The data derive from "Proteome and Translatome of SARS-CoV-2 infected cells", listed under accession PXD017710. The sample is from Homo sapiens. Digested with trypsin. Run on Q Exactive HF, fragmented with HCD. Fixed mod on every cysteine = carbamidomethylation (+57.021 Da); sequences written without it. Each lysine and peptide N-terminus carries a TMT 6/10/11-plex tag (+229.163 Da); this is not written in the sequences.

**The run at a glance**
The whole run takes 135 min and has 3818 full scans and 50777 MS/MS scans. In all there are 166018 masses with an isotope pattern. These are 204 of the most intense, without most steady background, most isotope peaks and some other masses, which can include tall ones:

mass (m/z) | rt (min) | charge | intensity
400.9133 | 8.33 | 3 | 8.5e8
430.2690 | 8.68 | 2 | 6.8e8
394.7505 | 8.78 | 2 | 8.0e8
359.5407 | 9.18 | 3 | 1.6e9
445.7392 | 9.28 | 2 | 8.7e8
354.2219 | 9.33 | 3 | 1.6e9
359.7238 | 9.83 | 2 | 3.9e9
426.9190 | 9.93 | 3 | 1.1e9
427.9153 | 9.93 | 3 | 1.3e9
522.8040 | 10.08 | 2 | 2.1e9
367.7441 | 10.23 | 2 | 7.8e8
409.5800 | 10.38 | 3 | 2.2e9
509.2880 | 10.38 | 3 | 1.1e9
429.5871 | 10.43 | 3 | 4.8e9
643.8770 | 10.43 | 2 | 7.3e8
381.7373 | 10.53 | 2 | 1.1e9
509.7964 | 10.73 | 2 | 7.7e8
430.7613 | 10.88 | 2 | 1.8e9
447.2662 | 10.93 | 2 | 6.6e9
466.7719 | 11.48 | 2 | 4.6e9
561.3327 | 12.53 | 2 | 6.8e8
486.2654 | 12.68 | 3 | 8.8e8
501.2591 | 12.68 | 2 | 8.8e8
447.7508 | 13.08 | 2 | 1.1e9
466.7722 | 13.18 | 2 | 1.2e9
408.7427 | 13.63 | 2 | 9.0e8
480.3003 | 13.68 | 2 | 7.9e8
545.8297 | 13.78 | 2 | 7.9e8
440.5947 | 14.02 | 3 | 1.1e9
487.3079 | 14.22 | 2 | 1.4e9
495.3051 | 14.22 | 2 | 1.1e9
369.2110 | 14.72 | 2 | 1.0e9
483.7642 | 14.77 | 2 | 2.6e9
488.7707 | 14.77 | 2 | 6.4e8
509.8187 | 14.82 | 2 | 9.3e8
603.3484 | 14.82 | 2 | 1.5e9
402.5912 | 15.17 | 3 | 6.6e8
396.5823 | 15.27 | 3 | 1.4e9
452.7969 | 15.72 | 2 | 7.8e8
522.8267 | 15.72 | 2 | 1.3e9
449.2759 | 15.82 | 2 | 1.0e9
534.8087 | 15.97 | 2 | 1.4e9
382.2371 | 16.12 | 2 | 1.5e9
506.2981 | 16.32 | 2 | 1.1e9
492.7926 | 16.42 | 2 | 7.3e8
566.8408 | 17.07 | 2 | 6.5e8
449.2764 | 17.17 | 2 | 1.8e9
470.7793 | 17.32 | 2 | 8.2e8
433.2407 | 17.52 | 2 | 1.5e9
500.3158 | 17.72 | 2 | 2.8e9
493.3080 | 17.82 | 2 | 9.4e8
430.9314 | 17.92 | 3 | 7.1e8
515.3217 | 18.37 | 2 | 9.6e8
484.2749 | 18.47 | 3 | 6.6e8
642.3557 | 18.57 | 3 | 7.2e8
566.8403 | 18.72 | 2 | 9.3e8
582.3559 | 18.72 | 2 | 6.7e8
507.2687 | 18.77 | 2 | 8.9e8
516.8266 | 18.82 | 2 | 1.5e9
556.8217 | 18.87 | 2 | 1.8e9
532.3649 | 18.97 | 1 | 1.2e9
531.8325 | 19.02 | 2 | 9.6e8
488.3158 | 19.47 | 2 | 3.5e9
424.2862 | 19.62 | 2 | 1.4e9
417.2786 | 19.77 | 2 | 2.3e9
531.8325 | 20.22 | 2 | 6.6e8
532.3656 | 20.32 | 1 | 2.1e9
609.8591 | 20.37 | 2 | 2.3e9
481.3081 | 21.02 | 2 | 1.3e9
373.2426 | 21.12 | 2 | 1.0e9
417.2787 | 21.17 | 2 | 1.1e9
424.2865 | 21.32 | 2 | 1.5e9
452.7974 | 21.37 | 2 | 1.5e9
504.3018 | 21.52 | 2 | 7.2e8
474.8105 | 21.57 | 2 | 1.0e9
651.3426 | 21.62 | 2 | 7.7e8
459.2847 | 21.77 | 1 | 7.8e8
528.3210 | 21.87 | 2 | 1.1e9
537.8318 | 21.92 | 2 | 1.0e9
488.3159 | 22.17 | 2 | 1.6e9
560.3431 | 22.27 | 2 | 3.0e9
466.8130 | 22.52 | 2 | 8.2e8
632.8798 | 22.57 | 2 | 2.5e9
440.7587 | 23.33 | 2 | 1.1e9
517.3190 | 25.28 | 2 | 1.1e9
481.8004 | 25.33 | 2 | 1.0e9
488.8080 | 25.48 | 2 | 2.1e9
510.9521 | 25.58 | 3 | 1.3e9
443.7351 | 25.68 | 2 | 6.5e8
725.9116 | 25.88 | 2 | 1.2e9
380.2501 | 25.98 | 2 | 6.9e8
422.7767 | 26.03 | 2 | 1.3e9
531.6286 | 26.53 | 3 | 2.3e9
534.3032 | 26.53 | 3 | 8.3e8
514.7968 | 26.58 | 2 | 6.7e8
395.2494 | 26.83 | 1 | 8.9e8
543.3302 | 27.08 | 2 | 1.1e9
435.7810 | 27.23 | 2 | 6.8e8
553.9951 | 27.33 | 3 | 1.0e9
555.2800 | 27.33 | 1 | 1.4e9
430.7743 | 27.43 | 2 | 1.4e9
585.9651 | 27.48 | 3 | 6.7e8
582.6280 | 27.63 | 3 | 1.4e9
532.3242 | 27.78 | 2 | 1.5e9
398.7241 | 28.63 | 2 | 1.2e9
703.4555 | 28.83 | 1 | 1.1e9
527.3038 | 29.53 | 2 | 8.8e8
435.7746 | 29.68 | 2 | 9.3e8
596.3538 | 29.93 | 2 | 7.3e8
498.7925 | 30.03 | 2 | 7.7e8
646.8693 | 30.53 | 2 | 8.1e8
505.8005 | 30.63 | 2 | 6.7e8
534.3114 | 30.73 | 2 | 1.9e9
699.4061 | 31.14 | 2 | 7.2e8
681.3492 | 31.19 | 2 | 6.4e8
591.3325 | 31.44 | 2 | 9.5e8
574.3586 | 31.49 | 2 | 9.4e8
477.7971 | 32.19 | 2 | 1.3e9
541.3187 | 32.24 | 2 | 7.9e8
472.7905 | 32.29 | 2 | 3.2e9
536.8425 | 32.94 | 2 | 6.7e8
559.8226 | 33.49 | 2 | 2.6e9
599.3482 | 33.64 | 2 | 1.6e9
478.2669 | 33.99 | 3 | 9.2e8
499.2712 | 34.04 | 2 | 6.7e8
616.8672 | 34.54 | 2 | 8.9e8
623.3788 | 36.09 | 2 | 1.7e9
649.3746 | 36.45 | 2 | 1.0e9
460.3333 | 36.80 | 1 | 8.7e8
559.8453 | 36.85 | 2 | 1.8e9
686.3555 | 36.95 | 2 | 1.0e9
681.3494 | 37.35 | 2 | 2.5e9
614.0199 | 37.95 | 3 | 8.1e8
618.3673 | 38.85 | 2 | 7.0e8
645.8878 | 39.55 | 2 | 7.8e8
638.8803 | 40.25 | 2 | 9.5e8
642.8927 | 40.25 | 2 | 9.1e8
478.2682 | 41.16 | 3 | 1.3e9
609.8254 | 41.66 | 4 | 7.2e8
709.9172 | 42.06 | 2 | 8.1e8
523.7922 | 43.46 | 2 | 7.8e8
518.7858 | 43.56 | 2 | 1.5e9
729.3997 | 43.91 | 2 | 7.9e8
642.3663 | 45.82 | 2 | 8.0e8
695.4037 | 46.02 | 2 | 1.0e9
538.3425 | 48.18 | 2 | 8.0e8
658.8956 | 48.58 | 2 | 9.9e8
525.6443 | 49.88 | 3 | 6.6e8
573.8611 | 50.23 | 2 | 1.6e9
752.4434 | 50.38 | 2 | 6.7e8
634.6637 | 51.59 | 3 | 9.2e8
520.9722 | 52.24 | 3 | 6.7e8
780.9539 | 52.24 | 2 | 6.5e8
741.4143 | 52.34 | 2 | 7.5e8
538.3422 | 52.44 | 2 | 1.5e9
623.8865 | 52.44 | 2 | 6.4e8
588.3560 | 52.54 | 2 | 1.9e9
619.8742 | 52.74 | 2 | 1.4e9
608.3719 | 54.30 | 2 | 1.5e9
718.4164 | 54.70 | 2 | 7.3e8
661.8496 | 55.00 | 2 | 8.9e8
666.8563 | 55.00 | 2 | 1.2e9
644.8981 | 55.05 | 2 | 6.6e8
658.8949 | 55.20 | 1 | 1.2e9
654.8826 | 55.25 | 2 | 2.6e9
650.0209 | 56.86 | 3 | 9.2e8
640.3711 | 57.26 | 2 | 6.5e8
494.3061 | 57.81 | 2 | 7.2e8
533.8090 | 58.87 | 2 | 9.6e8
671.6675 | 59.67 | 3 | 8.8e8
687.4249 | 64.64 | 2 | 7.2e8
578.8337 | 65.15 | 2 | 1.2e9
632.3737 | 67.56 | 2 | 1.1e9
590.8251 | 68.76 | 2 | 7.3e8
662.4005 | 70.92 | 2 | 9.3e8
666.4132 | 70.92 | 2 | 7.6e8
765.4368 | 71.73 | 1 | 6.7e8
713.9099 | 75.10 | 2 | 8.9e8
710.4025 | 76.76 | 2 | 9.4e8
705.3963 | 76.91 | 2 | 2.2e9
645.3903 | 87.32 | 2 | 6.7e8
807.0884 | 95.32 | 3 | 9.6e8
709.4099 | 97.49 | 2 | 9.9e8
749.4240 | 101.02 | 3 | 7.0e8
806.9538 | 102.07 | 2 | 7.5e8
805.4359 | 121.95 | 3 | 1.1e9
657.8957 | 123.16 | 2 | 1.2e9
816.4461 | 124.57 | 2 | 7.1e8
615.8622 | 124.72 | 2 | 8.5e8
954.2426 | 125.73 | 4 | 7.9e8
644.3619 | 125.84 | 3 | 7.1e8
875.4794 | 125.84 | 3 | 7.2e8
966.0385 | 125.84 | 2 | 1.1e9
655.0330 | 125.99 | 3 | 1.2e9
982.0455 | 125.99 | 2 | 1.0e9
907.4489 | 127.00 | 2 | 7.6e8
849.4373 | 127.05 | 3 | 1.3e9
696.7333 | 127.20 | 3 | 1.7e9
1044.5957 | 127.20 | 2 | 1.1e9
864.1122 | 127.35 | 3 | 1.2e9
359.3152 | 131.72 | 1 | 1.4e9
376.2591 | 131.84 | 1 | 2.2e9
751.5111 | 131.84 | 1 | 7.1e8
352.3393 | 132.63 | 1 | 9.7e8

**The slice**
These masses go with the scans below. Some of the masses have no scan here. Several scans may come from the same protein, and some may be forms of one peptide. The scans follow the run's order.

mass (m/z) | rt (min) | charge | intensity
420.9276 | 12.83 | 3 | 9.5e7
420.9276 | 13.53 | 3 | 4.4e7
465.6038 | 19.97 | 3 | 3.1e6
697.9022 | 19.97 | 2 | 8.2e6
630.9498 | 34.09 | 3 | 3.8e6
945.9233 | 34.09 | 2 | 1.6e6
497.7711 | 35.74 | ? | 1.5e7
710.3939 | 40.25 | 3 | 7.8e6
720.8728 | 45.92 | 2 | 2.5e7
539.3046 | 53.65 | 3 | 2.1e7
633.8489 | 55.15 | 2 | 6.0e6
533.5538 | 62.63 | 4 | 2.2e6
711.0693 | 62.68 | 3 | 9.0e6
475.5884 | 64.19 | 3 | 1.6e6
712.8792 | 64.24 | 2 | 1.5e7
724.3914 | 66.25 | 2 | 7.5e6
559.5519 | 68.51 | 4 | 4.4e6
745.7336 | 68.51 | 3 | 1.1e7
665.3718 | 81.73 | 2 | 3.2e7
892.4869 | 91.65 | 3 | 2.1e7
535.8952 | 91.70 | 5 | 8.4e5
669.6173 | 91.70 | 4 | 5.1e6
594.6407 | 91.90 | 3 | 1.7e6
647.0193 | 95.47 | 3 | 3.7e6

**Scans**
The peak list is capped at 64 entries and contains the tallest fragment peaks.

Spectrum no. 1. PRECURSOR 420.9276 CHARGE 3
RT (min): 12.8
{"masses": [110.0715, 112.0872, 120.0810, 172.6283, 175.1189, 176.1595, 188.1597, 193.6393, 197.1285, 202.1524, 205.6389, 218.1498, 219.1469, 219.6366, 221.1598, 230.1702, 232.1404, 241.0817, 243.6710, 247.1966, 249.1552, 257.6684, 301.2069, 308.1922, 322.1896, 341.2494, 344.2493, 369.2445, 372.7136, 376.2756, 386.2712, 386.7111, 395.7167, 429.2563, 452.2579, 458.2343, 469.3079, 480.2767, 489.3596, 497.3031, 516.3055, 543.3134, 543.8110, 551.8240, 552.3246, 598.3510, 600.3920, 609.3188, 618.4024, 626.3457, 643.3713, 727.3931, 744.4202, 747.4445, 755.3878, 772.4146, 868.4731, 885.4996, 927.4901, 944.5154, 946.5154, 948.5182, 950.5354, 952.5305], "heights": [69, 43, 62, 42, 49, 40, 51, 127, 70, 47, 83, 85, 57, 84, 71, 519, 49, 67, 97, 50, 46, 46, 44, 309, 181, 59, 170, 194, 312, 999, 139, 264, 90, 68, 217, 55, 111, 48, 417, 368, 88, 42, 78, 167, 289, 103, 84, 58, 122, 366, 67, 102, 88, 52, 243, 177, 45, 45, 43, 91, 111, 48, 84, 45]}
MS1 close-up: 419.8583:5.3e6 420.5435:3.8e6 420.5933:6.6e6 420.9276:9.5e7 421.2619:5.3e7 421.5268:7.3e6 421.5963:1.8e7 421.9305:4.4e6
Sequence: GREAELK (20%) / RGEAELK (10%)
Labelled peaks for the leading candidate: imm R-NH3 = 112.0872, whole tag = 230.1702, b4²⁺ = 322.1896, y1 = 376.2756, b5²⁺ = 386.7111, y2 = 489.3596, y3-H2O = 600.3920, y3 = 618.4024, b4-NH3 = 626.3457, b4 = 643.3713, a5 = 744.4202, b5-NH3 = 755.3878, b5 = 772.4146, b6-NH3 = 868.4731, b6 = 885.4996

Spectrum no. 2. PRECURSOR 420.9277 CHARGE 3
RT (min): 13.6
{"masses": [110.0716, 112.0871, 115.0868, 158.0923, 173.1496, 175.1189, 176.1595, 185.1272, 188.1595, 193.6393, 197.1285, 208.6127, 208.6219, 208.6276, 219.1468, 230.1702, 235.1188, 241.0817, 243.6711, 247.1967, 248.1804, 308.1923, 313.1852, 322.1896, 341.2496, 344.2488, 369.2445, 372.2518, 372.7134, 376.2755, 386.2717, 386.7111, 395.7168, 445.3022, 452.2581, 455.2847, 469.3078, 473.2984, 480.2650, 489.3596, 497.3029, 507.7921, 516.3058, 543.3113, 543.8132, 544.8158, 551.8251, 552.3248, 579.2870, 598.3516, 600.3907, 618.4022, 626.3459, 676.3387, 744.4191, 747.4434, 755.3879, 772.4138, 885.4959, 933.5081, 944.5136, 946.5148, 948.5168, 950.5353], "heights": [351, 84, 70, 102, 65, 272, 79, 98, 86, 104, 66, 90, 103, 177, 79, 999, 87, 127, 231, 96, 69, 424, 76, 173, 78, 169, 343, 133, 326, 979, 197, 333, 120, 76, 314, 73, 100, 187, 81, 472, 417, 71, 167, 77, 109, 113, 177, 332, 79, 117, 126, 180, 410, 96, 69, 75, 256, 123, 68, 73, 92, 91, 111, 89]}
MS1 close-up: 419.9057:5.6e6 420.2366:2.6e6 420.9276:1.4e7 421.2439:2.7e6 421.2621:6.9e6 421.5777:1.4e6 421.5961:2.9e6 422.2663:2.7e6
Sequence: GREAELK (25%) / RGEAELK (5%)
Labelled peaks for the leading candidate: imm R-NH3 = 112.0871, whole tag = 230.1702, b4-H2O²⁺ = 313.1852, b4²⁺ = 322.1896, y1 = 376.2755, b5²⁺ = 386.7111, y2 = 489.3596, y3-H2O = 600.3907, y3 = 618.4022, b4-NH3 = 626.3459, a5 = 744.4191, b5-NH3 = 755.3879, b5 = 772.4138, b6 = 885.4959

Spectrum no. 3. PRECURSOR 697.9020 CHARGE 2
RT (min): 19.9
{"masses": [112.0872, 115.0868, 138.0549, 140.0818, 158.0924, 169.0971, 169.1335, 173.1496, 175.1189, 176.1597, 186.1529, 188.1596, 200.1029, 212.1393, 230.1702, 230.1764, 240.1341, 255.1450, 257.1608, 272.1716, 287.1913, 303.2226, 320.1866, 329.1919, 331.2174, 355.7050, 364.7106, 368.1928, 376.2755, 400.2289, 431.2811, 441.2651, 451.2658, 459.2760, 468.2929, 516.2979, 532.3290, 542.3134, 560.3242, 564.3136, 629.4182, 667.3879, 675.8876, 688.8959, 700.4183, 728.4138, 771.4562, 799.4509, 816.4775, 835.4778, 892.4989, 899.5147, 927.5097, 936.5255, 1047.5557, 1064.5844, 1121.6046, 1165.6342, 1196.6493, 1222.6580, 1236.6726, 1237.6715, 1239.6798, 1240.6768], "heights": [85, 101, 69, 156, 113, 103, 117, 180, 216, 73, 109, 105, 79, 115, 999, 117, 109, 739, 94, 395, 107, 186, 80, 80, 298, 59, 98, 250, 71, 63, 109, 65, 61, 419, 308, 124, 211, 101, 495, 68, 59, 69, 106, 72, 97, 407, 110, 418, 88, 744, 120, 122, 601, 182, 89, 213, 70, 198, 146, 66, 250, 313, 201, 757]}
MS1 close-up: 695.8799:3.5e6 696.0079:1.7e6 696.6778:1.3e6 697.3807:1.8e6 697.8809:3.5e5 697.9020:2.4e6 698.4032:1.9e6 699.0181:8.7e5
Sequence: TQTPAAQPVPR (99%)
Labelled peaks: imm R-NH3 = 112.0872, y1-NH3 = 158.0924, internal PA = 169.0971, y1 = 175.1189, internal AQ = 200.1029, whole tag = 230.1702, internal PAA = 240.1341, y2-NH3 = 255.1450, y2 = 272.1716, a1 = 303.2226, b1 = 331.2174, internal PAAQ = 368.1928, a2 = 431.2811, b2-H2O = 441.2651, y4-NH3 = 451.2658, b2 = 459.2760, y4 = 468.2929, a3 = 532.3290, b3-H2O = 542.3134, b3 = 560.3242, internal PAAQPV = 564.3136, y6 = 667.3879, p-H2O²⁺ = 688.8959, a5 = 700.4183, b5 = 728.4138, a6 = 771.4562, b6 = 799.4509, y8 = 835.4778, a7 = 899.5147, b7 = 927.5097, y9 = 936.5255, y10-NH3 = 1047.5557, y10 = 1064.5844

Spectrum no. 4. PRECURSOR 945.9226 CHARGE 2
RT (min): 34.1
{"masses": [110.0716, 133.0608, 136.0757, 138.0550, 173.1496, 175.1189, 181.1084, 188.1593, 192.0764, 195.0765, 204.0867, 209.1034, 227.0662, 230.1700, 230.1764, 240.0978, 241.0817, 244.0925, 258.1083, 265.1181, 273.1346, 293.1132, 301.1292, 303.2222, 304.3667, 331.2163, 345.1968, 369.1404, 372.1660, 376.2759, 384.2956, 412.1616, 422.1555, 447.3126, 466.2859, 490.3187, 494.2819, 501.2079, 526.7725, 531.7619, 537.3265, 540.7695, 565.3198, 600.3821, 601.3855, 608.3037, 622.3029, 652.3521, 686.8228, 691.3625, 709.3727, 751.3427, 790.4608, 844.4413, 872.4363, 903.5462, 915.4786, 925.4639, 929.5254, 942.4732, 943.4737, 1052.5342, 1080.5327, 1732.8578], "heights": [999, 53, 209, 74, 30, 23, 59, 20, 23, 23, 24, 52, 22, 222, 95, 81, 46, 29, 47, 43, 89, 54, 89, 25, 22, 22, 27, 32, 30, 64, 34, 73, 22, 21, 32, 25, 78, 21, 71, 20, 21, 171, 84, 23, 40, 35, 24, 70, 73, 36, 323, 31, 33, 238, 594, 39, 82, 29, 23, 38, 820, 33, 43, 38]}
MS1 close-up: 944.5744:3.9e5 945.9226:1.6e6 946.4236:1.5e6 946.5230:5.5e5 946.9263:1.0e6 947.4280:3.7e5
Sequence: TYASGYAHYEEQEN (99%)
Labelled peaks: imm H = 110.0716, y1 = 133.0608, imm Y = 136.0757, internal AH-CO = 181.1084, internal AH = 209.1034, whole tag = 230.1700, internal EQ-H2O = 240.0978, y2-H2O = 244.0925, internal EQ = 258.1083, internal YE-CO = 265.1181, internal HY-CO = 273.1346, internal YE = 293.1132, internal HY = 301.1292, a1 = 303.2222, b1 = 331.2163, internal YAH = 372.1660, internal YEE = 422.1555, a2 = 466.2859, b2 = 494.2819, internal AHYE = 501.2079, b8-H2O²⁺ = 531.7619, a3 = 537.3265, b8²⁺ = 540.7695, b3 = 565.3198, b9²⁺ = 622.3029, b4 = 652.3521, b10²⁺ = 686.8228, b5-H2O = 691.3625, b5 = 709.3727, b11²⁺ = 751.3427, a6 = 844.4413, b6 = 872.4363, a7 = 915.4786, b7-H2O = 925.4639, b7 = 943.4737, a8 = 1052.5342, b8 = 1080.5327

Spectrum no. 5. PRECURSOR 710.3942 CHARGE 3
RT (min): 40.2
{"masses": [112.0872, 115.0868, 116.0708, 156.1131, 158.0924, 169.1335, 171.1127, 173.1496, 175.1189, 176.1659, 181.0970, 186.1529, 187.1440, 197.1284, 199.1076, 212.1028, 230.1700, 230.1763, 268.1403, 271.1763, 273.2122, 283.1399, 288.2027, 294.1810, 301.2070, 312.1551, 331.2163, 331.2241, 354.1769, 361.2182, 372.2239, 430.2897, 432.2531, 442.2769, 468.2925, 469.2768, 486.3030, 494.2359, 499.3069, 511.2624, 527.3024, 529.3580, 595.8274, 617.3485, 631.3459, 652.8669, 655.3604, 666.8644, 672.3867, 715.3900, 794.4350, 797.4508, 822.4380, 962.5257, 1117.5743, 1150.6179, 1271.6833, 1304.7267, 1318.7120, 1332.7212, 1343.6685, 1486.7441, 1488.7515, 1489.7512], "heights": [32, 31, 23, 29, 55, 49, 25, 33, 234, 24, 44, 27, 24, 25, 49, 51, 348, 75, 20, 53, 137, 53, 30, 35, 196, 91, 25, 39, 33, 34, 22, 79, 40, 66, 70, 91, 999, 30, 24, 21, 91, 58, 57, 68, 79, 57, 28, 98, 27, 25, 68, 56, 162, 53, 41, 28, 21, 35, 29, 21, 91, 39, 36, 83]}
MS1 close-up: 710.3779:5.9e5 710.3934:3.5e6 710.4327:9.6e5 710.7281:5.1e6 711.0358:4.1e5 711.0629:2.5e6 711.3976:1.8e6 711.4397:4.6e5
Sequence: APEQRPAPNAAPVDPTLR (99%)
Labelled peaks: imm R-NH3 = 112.0872, y1-NH3 = 158.0924, internal PV-CO = 169.1335, internal PT-CO = 171.1127, y1 = 175.1189, internal PT-H2O = 181.0970, internal PV = 197.1284, internal PT = 199.1076, internal PN = 212.1028, whole tag = 230.1700, y2-NH3 = 271.1763, a1 = 273.2122, internal APN = 283.1399, y2 = 288.2027, b1 = 301.2070, internal PVD = 312.1551, internal APNA = 354.1769, y3-NH3 = 372.2239, y4-H2O = 468.2925, y4-NH3 = 469.2768, y4 = 486.3030, a3 = 499.3069, internal PEQR = 511.2624, b3 = 527.3024, b9²⁺ = 595.8274, b10²⁺ = 631.3459, b4 = 655.3604, b11²⁺ = 666.8644, b12²⁺ = 715.3900, b5-NH3 = 794.4350, y7 = 797.4508, b14²⁺ = 822.4380, b7-NH3 = 962.5257, y11 = 1150.6179, a11 = 1304.7267, y13 = 1318.7120, b11 = 1332.7212

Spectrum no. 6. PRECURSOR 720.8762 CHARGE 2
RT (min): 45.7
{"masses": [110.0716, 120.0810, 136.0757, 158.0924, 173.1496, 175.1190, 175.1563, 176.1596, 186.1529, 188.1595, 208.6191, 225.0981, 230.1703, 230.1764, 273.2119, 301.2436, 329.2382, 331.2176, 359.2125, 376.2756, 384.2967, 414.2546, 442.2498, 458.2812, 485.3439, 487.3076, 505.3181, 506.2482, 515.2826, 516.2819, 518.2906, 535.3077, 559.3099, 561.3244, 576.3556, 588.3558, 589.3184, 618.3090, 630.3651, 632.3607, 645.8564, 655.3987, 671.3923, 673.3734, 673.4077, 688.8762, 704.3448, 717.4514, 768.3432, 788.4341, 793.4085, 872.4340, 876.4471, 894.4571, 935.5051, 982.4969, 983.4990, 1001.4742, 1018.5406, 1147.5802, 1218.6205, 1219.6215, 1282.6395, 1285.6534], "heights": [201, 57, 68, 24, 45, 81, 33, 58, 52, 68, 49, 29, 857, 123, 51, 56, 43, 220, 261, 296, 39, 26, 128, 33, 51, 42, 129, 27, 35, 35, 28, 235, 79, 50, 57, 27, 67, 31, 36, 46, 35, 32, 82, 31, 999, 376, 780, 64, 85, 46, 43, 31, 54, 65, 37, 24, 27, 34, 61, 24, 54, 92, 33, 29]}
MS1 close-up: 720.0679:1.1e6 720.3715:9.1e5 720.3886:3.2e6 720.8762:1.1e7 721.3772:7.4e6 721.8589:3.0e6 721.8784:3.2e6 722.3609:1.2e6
Sequence: EM(ox)FDPAEK (99%)
Labelled peaks: imm F = 120.0810, whole tag = 230.1703, a1 = 331.2176, b1 = 359.2125, y1 = 376.2756, b2-CH4SO = 442.2498, y2-H2O = 487.3076, y2 = 505.3181, b2 = 506.2482, y3 = 576.3556, b3-CH4SO = 589.3184, y4-H2O = 655.3987, y4 = 673.4077, p-CH4SO²⁺ = 688.8762, b4-CH4SO = 704.3448, b4 = 768.3432, y5 = 788.4341, b6-CH4SO = 872.4340, y6 = 935.5051, b7-CH4SO = 1001.4742, y7-CH4SO = 1018.5406

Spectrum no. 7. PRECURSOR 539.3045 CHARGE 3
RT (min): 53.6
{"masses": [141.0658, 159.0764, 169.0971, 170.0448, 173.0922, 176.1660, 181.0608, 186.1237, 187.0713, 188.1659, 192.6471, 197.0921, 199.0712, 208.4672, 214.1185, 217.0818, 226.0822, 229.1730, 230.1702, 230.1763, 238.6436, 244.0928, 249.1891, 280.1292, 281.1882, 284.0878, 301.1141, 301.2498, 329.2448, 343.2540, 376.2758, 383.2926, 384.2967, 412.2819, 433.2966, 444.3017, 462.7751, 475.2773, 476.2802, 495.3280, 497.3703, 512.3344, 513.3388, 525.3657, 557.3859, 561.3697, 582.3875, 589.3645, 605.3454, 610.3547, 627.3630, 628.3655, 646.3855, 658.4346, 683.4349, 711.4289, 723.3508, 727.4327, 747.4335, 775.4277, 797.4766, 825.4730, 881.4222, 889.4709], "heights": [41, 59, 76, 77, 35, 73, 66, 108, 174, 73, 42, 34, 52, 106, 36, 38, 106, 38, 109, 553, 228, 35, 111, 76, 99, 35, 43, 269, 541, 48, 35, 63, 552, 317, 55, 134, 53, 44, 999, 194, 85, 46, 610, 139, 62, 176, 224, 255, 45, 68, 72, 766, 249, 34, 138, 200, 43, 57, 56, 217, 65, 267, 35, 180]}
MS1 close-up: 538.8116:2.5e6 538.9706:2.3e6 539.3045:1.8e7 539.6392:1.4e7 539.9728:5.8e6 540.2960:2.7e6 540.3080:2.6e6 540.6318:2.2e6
Sequence: no reliable match

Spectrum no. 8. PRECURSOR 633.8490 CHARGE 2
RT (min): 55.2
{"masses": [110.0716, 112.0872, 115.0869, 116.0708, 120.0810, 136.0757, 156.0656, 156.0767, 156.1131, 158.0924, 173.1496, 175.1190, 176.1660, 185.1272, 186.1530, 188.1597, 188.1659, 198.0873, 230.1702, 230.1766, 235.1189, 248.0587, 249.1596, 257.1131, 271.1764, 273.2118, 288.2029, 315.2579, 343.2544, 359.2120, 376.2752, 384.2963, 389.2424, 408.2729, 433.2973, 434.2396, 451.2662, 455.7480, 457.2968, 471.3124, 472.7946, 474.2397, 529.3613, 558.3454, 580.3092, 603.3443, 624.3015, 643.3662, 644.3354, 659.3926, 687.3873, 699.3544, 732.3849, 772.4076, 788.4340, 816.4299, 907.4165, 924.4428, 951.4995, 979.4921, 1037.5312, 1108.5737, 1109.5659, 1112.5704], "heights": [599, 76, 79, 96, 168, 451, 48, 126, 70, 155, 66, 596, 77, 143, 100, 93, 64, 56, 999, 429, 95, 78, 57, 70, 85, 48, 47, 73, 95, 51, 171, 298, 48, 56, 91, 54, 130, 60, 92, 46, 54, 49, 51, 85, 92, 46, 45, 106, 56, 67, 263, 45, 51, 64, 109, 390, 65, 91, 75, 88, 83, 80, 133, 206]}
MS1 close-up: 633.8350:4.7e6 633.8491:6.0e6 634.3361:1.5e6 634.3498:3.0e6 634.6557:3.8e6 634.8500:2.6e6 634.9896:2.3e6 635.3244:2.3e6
Sequence: LNTEEYLR (99%)
Labelled peaks: imm R-NH3 = 112.0872, imm Y = 136.0757, y1-NH3 = 158.0924, y1 = 175.1190, whole tag = 230.1702, y2-NH3 = 271.1764, y2 = 288.2029, a1 = 315.2579, b1 = 343.2544, y3-NH3 = 434.2396, y3 = 451.2662, b2 = 457.2968, b3 = 558.3454, y4 = 580.3092, a4 = 659.3926, b4 = 687.3873, a5 = 788.4340, b5 = 816.4299, y7-NH3 = 907.4165, y7 = 924.4428, a6 = 951.4995, b6 = 979.4921

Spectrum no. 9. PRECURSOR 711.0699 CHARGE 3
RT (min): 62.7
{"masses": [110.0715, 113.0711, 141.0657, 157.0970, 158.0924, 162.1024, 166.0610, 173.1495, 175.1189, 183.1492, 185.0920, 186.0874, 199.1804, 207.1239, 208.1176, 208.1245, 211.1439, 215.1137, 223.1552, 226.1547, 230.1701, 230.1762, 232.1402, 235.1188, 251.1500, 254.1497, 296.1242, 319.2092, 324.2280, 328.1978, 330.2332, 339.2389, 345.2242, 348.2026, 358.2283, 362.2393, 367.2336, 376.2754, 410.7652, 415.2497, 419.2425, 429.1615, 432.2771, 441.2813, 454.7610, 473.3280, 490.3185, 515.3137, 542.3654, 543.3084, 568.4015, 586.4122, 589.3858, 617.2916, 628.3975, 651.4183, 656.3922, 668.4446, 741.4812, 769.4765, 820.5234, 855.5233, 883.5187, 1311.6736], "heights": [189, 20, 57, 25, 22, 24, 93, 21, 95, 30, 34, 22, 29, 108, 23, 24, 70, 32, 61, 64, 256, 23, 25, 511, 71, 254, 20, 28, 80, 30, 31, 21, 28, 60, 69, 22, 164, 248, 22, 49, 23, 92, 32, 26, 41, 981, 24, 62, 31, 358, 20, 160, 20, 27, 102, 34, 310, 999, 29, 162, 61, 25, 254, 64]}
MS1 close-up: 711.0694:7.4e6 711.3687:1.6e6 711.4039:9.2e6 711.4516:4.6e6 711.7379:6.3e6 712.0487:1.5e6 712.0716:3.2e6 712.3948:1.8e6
Sequence: QGQIINPSEDPHLPK (99%)
Labelled peaks: imm H = 110.0715, internal PS-CO = 157.0970, internal GQ-CO = 158.0924, internal LP-CO = 183.1492, internal PS = 185.0920, internal GQ = 186.0874, internal PH-CO = 207.1239, internal LP = 211.1439, internal HL-CO = 223.1552, whole tag = 230.1701, internal PH = 235.1188, internal HL = 251.1500, a1 = 330.2332, internal PHL = 348.2026, b1 = 358.2283, y4²⁺ = 362.2393, y1 = 376.2754, y5²⁺ = 410.7652, b2 = 415.2497, internal PSED = 429.1615, y2 = 473.3280, a3 = 515.3137, b3 = 543.3084, y3-H2O = 568.4015, y3 = 586.4122, a4 = 628.3975, b4 = 656.3922, a5 = 741.4812, b5 = 769.4765, y5 = 820.5234, a6 = 855.5233, b6 = 883.5187, b10 = 1311.6736

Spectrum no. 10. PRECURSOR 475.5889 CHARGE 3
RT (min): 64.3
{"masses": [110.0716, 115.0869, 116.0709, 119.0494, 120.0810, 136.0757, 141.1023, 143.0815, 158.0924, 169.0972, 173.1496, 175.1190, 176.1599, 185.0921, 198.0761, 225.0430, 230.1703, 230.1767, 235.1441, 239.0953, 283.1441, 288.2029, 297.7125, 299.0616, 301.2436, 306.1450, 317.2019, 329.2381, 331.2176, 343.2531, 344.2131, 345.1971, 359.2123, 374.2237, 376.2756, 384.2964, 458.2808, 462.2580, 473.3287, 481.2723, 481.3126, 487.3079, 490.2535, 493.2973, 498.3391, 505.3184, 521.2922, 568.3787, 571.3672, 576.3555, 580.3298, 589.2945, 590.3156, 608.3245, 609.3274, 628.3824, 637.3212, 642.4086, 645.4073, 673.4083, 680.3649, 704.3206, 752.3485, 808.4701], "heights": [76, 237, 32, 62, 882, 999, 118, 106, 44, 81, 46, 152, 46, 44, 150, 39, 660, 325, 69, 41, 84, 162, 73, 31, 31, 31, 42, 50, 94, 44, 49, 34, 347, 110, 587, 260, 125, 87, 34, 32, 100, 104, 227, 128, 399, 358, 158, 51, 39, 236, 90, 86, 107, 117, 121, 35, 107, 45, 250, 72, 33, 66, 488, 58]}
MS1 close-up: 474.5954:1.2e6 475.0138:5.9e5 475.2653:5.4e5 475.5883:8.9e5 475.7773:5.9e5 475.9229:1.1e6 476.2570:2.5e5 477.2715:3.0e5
Against scan 6, this peptide measures about 15.99 Da lighter. Recurring here: that scan's b1, y1, y2, y3 and y4. Shifted by that mass: scan 6's b2 to 490.2535, b4 to 752.3485.
Sequence: EMFDPAEK (99%)
Labelled peaks: imm F = 120.0810, whole tag = 230.1703, a1 = 331.2176, b1 = 359.2123, y1 = 376.2756, a2 = 462.2580, y2-H2O = 487.3079, b2 = 490.2535, y2 = 505.3184, y3 = 576.3555, a3 = 609.3274, b3 = 637.3212, y4 = 673.4083, b4 = 752.3485

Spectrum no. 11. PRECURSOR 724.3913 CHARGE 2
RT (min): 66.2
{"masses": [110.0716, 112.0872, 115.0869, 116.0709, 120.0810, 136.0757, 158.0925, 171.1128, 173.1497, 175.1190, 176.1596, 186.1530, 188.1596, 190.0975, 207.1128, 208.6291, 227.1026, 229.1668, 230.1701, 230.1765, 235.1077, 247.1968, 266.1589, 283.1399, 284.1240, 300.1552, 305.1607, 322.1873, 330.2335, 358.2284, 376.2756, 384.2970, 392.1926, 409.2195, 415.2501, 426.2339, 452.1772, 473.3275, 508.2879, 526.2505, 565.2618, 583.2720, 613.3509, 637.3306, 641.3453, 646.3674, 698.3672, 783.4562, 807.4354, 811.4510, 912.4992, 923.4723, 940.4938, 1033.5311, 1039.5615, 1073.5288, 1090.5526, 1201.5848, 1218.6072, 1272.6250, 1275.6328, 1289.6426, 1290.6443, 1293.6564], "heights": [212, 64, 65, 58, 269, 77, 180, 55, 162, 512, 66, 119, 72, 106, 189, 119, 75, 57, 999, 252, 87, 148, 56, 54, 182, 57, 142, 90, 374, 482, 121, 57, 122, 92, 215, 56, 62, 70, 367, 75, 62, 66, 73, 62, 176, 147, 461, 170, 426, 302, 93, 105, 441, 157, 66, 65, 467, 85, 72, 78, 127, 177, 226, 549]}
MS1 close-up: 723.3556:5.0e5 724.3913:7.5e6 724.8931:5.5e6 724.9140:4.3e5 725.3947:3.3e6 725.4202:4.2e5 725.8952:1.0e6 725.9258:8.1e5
Sequence: QGPEGLEVSFR (99%)
Labelled peaks: imm R-NH3 = 112.0872, imm F = 120.0810, y1-NH3 = 158.0925, internal GL = 171.1128, y1 = 175.1190, internal SF-CO = 207.1128, internal PE = 227.1026, whole tag = 230.1701, internal SF = 235.1077, internal GPE = 284.1240, internal EGL = 300.1552, y2-NH3 = 305.1607, y2 = 322.1873, a1 = 330.2335, b1 = 358.2284, y3-NH3 = 392.1926, y3 = 409.2195, b2 = 415.2501, y4 = 508.2879, internal PEGLE = 526.2505, a4 = 613.3509, y5 = 637.3306, b4 = 641.3453, b5 = 698.3672, a6 = 783.4562, y7 = 807.4354, b6 = 811.4510, a7 = 912.4992, b7-NH3 = 923.4723, b7 = 940.4938, y9 = 1033.5311, b8 = 1039.5615, y10-NH3 = 1073.5288, y10 = 1090.5526

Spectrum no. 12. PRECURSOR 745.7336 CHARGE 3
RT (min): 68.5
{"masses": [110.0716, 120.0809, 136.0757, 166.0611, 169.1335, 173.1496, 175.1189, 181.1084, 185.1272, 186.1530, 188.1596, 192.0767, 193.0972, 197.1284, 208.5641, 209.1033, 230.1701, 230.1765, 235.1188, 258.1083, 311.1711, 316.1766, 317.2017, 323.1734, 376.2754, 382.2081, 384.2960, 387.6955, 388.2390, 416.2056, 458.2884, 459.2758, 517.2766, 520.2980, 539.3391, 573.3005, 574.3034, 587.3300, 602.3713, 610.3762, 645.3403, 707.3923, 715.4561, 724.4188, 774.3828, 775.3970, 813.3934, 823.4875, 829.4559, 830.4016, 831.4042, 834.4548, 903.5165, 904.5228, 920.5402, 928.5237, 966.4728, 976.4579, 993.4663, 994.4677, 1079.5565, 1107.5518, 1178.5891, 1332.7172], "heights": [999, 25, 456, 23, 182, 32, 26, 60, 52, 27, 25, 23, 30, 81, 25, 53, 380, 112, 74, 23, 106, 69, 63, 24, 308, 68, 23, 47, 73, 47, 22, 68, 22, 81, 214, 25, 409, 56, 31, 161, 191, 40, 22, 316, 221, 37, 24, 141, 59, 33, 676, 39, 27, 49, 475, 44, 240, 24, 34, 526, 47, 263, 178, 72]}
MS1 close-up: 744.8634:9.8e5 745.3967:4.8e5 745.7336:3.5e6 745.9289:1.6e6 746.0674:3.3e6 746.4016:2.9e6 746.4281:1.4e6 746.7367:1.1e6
Sequence: SAADAEGYLAHPVNAYK (99%)
Labelled peaks: imm H = 110.0716, imm Y = 136.0757, internal PV-CO = 169.1335, internal AH-CO = 181.1084, internal LA = 185.1272, internal PV = 197.1284, internal AH = 209.1033, whole tag = 230.1701, internal HP = 235.1188, internal AAD = 258.1083, internal PVN = 311.1711, b1 = 317.2017, y1 = 376.2754, internal PVNA = 382.2081, b2 = 388.2390, b3 = 459.2758, y2 = 539.3391, b4 = 574.3034, y3 = 610.3762, b5 = 645.3403, y4-NH3 = 707.3923, y4 = 724.4188, b6 = 774.3828, b7-H2O = 813.3934, y5 = 823.4875, b7 = 831.4042, y6-NH3 = 903.5165, y6 = 920.5402, a8 = 966.4728, b8-H2O = 976.4579, b8 = 994.4677, a9 = 1079.5565, b9 = 1107.5518, b10 = 1178.5891

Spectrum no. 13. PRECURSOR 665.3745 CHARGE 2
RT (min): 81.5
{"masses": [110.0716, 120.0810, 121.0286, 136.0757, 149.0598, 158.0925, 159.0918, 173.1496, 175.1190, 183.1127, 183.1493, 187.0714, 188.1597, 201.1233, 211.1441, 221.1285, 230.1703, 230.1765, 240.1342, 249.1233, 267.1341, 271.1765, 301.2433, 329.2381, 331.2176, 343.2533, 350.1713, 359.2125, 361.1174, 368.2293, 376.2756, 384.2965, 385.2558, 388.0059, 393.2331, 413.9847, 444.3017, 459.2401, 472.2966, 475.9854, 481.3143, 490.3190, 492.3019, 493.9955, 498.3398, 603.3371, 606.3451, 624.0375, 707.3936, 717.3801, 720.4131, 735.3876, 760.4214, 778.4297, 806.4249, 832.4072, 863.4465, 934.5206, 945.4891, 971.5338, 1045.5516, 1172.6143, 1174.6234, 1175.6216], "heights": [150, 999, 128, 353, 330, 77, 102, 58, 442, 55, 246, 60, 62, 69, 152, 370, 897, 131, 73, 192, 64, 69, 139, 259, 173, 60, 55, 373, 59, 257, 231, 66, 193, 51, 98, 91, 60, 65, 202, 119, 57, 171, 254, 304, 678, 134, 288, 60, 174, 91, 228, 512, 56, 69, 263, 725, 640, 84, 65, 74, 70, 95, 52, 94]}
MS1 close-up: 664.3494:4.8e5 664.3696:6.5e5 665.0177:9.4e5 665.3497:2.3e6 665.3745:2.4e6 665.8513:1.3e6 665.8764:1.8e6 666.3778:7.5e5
Sequence: EIMNDIPIR (99%)
Labelled peaks: y1-NH3 = 158.0925, y1 = 175.1190, whole tag = 230.1703, y2-NH3 = 271.1765, a1 = 331.2176, b1 = 359.2125, internal MND = 361.1174, y3-NH3 = 368.2293, y3 = 385.2558, a2 = 444.3017, b2 = 472.2966, y4-NH3 = 481.3143, y4 = 498.3398, b3 = 603.3371, b4 = 717.3801, b5 = 832.4072, b6 = 945.4891, y8 = 971.5338

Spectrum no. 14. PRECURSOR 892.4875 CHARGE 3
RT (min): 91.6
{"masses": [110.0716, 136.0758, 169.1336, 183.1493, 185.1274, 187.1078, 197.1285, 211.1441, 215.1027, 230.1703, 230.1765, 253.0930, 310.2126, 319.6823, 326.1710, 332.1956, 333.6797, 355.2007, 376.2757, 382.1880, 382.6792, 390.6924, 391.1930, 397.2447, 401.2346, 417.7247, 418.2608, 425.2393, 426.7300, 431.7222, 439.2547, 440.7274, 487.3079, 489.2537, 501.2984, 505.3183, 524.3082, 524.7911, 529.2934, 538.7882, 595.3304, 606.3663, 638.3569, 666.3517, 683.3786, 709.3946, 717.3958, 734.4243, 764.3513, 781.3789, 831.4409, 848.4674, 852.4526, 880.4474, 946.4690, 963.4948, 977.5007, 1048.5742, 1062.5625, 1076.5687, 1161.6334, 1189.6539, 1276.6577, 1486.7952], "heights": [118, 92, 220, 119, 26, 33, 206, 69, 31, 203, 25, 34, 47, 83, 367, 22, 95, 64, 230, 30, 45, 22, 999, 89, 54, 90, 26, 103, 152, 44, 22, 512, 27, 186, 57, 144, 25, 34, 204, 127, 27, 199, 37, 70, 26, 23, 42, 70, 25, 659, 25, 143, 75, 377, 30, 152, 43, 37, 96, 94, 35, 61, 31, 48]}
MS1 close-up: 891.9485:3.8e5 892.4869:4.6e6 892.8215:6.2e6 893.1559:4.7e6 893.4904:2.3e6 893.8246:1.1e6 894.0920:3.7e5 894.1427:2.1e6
Sequence: GNQHDVPVIPLDVVDNQTEK (99%)
Labelled peaks: imm H = 110.0716, internal VP-CO = 169.1336, internal IP-CO = 183.1493, internal DV-CO = 187.1078, internal VP = 197.1285, internal IP = 211.1441, internal DV = 215.1027, whole tag = 230.1703, internal HD = 253.0930, internal PVI = 310.2126, internal PLD = 326.1710, b4²⁺ = 333.6797, y1 = 376.2757, b5-H2O²⁺ = 382.1880, b5-NH3²⁺ = 382.6792, b5²⁺ = 391.1930, b2 = 401.2346, internal PLDV = 425.2393, b6-H2O²⁺ = 431.7222, internal IPLD = 439.2547, b6²⁺ = 440.7274, y2-H2O = 487.3079, b7²⁺ = 489.2537, a3 = 501.2984, y2 = 505.3183, internal PLDVV = 524.3082, b3 = 529.2934, b8²⁺ = 538.7882, b9²⁺ = 595.3304, y3 = 606.3663, a4 = 638.3569, b4 = 666.3517, y4-NH3 = 717.3958, y4 = 734.4243, b5-NH3 = 764.3513, b5 = 781.3789, y5-NH3 = 831.4409, y5 = 848.4674, a6 = 852.4526, b6 = 880.4474, y6-NH3 = 946.4690, y6 = 963.4948, b7 = 977.5007, a8 = 1048.5742, y7 = 1062.5625, b8 = 1076.5687, y8 = 1161.6334, b9 = 1189.6539, y9 = 1276.6577, y11 = 1486.7952

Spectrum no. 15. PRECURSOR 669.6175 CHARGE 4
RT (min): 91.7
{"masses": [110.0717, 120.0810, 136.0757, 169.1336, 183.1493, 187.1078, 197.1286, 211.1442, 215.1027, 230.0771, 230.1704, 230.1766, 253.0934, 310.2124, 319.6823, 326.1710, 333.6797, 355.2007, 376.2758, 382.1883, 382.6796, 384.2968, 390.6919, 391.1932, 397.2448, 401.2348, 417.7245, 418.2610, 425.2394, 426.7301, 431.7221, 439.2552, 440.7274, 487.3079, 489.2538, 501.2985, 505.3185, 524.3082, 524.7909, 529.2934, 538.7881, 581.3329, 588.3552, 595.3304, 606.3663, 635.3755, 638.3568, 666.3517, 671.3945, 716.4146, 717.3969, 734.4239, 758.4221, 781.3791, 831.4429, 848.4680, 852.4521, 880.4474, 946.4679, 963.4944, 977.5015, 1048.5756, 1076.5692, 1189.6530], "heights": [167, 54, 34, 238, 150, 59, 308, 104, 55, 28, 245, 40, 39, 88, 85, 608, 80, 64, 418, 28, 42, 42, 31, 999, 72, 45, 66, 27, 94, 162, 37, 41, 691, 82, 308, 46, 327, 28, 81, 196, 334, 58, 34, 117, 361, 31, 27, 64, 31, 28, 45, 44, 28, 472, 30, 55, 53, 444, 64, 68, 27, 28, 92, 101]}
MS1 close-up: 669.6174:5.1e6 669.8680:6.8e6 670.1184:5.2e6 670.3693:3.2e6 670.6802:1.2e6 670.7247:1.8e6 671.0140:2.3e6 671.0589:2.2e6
Same neutral mass as scan 14, in a different charge state and at about the same time. Recurring here: that scan's b9, b9²⁺, y1, y2, y3, y4, y5 and y6.
Sequence: GNQHDVPVIPLDVVDNQTEK (99%)
Labelled peaks: imm H = 110.0717, internal VP-CO = 169.1336, internal IP-CO = 183.1493, internal DV-CO = 187.1078, internal VP = 197.1286, internal IP = 211.1442, internal DV = 215.1027, internal DN = 230.0771, whole tag = 230.1704, internal HD = 253.0934, internal PVI = 310.2124, internal PLD = 326.1710, b4²⁺ = 333.6797, y1 = 376.2758, b5-H2O²⁺ = 382.1883, b5-NH3²⁺ = 382.6796, b5²⁺ = 391.1932, b2 = 401.2348, internal PLDV = 425.2394, b6-H2O²⁺ = 431.7221, internal IPLD = 439.2552, b6²⁺ = 440.7274, y2-H2O = 487.3079, b7²⁺ = 489.2538, a3 = 501.2985, y2 = 505.3185, internal PLDVV = 524.3082, b3 = 529.2934, b8²⁺ = 538.7881, y3-H2O = 588.3552, b9²⁺ = 595.3304, y3 = 606.3663, internal PVIPLD = 635.3755, a4 = 638.3568, b4 = 666.3517, y4-H2O = 716.4146, y4-NH3 = 717.3969, y4 = 734.4239, b5 = 781.3791, y5-NH3 = 831.4429, y5 = 848.4680, a6 = 852.4521, b6 = 880.4474, y6-NH3 = 946.4679, y6 = 963.4944, b7 = 977.5015, a8 = 1048.5756, b8 = 1076.5692, b9 = 1189.6530

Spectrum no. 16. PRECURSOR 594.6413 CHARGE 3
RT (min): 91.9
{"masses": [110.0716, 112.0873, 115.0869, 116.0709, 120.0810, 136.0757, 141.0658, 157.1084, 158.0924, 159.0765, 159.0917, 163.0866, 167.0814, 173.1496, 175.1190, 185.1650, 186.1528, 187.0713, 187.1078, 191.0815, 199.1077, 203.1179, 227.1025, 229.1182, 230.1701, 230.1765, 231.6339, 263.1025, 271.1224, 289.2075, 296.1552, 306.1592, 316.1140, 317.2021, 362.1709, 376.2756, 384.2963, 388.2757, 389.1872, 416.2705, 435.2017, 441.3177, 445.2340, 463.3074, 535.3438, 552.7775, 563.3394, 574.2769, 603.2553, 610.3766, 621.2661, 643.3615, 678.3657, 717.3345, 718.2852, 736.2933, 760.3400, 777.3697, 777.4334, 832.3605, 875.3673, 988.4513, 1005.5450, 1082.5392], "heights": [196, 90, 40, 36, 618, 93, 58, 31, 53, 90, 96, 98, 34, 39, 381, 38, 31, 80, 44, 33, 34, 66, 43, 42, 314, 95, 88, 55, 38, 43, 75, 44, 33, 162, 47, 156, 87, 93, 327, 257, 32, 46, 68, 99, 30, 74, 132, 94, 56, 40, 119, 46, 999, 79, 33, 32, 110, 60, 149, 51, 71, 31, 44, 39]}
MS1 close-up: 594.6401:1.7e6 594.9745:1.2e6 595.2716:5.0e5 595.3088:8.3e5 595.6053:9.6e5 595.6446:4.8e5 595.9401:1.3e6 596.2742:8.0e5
Sequence: SVFDVLDGEEMRR (99%)
Labelled peaks: imm R-NH3 = 112.0873, imm F = 120.0810, y1-H2O = 157.1084, y1-NH3 = 158.0924, internal GE-CO = 159.0765, y1 = 175.1190, internal GE = 187.0713, internal LD = 229.1182, whole tag = 230.1701, y3²⁺ = 231.6339, internal FD = 263.1025, a1 = 289.2075, y4²⁺ = 296.1552, internal GEE = 316.1140, b1 = 317.2021, internal VFD = 362.1709, a2 = 388.2757, y6²⁺ = 389.1872, b2 = 416.2705, y3-NH3 = 445.2340, a3 = 535.3438, y9²⁺ = 552.7775, b3 = 563.3394, y4-NH3 = 574.2769, b4 = 678.3657, y6-NH3 = 760.3400, y6 = 777.3697, b5 = 777.4334, y7-NH3 = 875.3673, y8-NH3 = 988.4513, b7 = 1005.5450

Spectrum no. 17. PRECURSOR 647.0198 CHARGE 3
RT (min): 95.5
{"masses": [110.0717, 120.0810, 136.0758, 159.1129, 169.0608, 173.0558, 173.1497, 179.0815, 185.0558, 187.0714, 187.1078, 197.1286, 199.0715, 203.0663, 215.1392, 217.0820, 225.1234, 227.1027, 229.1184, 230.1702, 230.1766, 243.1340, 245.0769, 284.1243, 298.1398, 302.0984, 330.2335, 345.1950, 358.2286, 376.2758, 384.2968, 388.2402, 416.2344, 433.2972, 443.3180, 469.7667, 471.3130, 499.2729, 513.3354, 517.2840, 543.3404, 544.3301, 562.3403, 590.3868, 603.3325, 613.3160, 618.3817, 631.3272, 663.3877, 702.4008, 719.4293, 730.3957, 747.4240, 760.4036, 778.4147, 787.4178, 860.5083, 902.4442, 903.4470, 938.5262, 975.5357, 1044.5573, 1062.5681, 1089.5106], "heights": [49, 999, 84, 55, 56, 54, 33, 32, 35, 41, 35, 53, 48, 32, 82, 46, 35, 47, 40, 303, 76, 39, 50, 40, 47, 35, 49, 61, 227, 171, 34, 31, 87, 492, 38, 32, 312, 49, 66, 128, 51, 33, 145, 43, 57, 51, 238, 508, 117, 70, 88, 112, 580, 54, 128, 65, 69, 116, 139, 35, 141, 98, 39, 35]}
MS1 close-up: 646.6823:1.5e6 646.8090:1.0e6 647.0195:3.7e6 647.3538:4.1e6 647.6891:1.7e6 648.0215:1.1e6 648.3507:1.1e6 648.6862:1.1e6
Sequence: QLFEIDSVDTEGK (99%)
Labelled peaks: imm F = 120.0810, internal SV-CO = 159.1129, internal EG-H2O = 169.0608, internal DS-H2O = 185.0558, internal EG = 187.0714, internal SV = 187.1078, internal DT-H2O = 199.0715, internal DS = 203.0663, internal EI-CO = 215.1392, internal DT = 217.0820, internal EI-H2O = 225.1234, internal ID = 229.1184, whole tag = 230.1702, internal EI = 243.1340, a1 = 330.2335, b1 = 358.2286, y1 = 376.2758, y2 = 433.2972, a2 = 443.3180, b2 = 471.3130, y3-H2O = 544.3301, y3 = 562.3403, a3 = 590.3868, b3 = 618.3817, y4 = 663.3877, a4 = 719.4293, b4-NH3 = 730.3957, b4 = 747.4240, y5-H2O = 760.4036, y5 = 778.4147, b5 = 860.5083, b6 = 975.5357, b7-H2O = 1044.5573, b7 = 1062.5681

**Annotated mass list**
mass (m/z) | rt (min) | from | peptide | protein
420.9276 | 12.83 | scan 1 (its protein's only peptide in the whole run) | GREAELK (only a guess) | OFD1, if the peptide is right (rests on one peptide)
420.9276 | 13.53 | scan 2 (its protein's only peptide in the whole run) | GREAELK (only a guess) | OFD1, if the peptide is right (rests on one peptide)
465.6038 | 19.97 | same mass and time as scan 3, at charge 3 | TQTPAAQPVPR | CDC73
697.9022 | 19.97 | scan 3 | TQTPAAQPVPR | CDC73
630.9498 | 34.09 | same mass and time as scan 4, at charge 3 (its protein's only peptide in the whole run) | TYASGYAHYEEQEN | ZNF330 (rests on one peptide)
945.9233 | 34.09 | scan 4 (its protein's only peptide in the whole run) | TYASGYAHYEEQEN | ZNF330 (rests on one peptide)
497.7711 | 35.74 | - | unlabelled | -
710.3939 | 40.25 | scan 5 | APEQRPAPNAAPVDPTLR | CDC73
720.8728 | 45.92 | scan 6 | EM(ox)FDPAEK | CASP6
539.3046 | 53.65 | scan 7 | unlabelled | -
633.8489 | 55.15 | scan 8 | LNTEEYLR | KNTC1
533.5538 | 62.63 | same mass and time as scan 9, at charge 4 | QGQIINPSEDPHLPK | BCKDHA
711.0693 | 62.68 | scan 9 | QGQIINPSEDPHLPK | BCKDHA
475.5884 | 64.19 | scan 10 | EMFDPAEK | CASP6
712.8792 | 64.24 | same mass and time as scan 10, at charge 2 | EMFDPAEK | CASP6
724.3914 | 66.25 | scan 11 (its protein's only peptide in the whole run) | QGPEGLEVSFR | RNASEH2C (rests on one peptide)
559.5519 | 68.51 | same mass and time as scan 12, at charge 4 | SAADAEGYLAHPVNAYK | P4HA2
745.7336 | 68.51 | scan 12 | SAADAEGYLAHPVNAYK | P4HA2
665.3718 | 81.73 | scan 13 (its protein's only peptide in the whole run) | EIMNDIPIR | PCIF1 (rests on one peptide)
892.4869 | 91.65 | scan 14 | GNQHDVPVIPLDVVDNQTEK | CASP6
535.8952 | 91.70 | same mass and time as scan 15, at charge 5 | GNQHDVPVIPLDVVDNQTEK | CASP6
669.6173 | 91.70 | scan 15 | GNQHDVPVIPLDVVDNQTEK | CASP6
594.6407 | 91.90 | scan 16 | SVFDVLDGEEMRR | CMTR1
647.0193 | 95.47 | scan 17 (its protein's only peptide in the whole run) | QLFEIDSVDTEGK | BAG5 (rests on one peptide)

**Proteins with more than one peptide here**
- Scans 3 and 5: 2 peptides of Parafibromin (CDC73, Q6P1J9). These scans cover residues 264-281 and 332-342 of its 531 residues.
- Scans 6, 10, 14 and 15: 2 peptides of Caspase-6 (CASP6, P55212). These scans cover residues 29-36 and 165-184 of its 293 residues.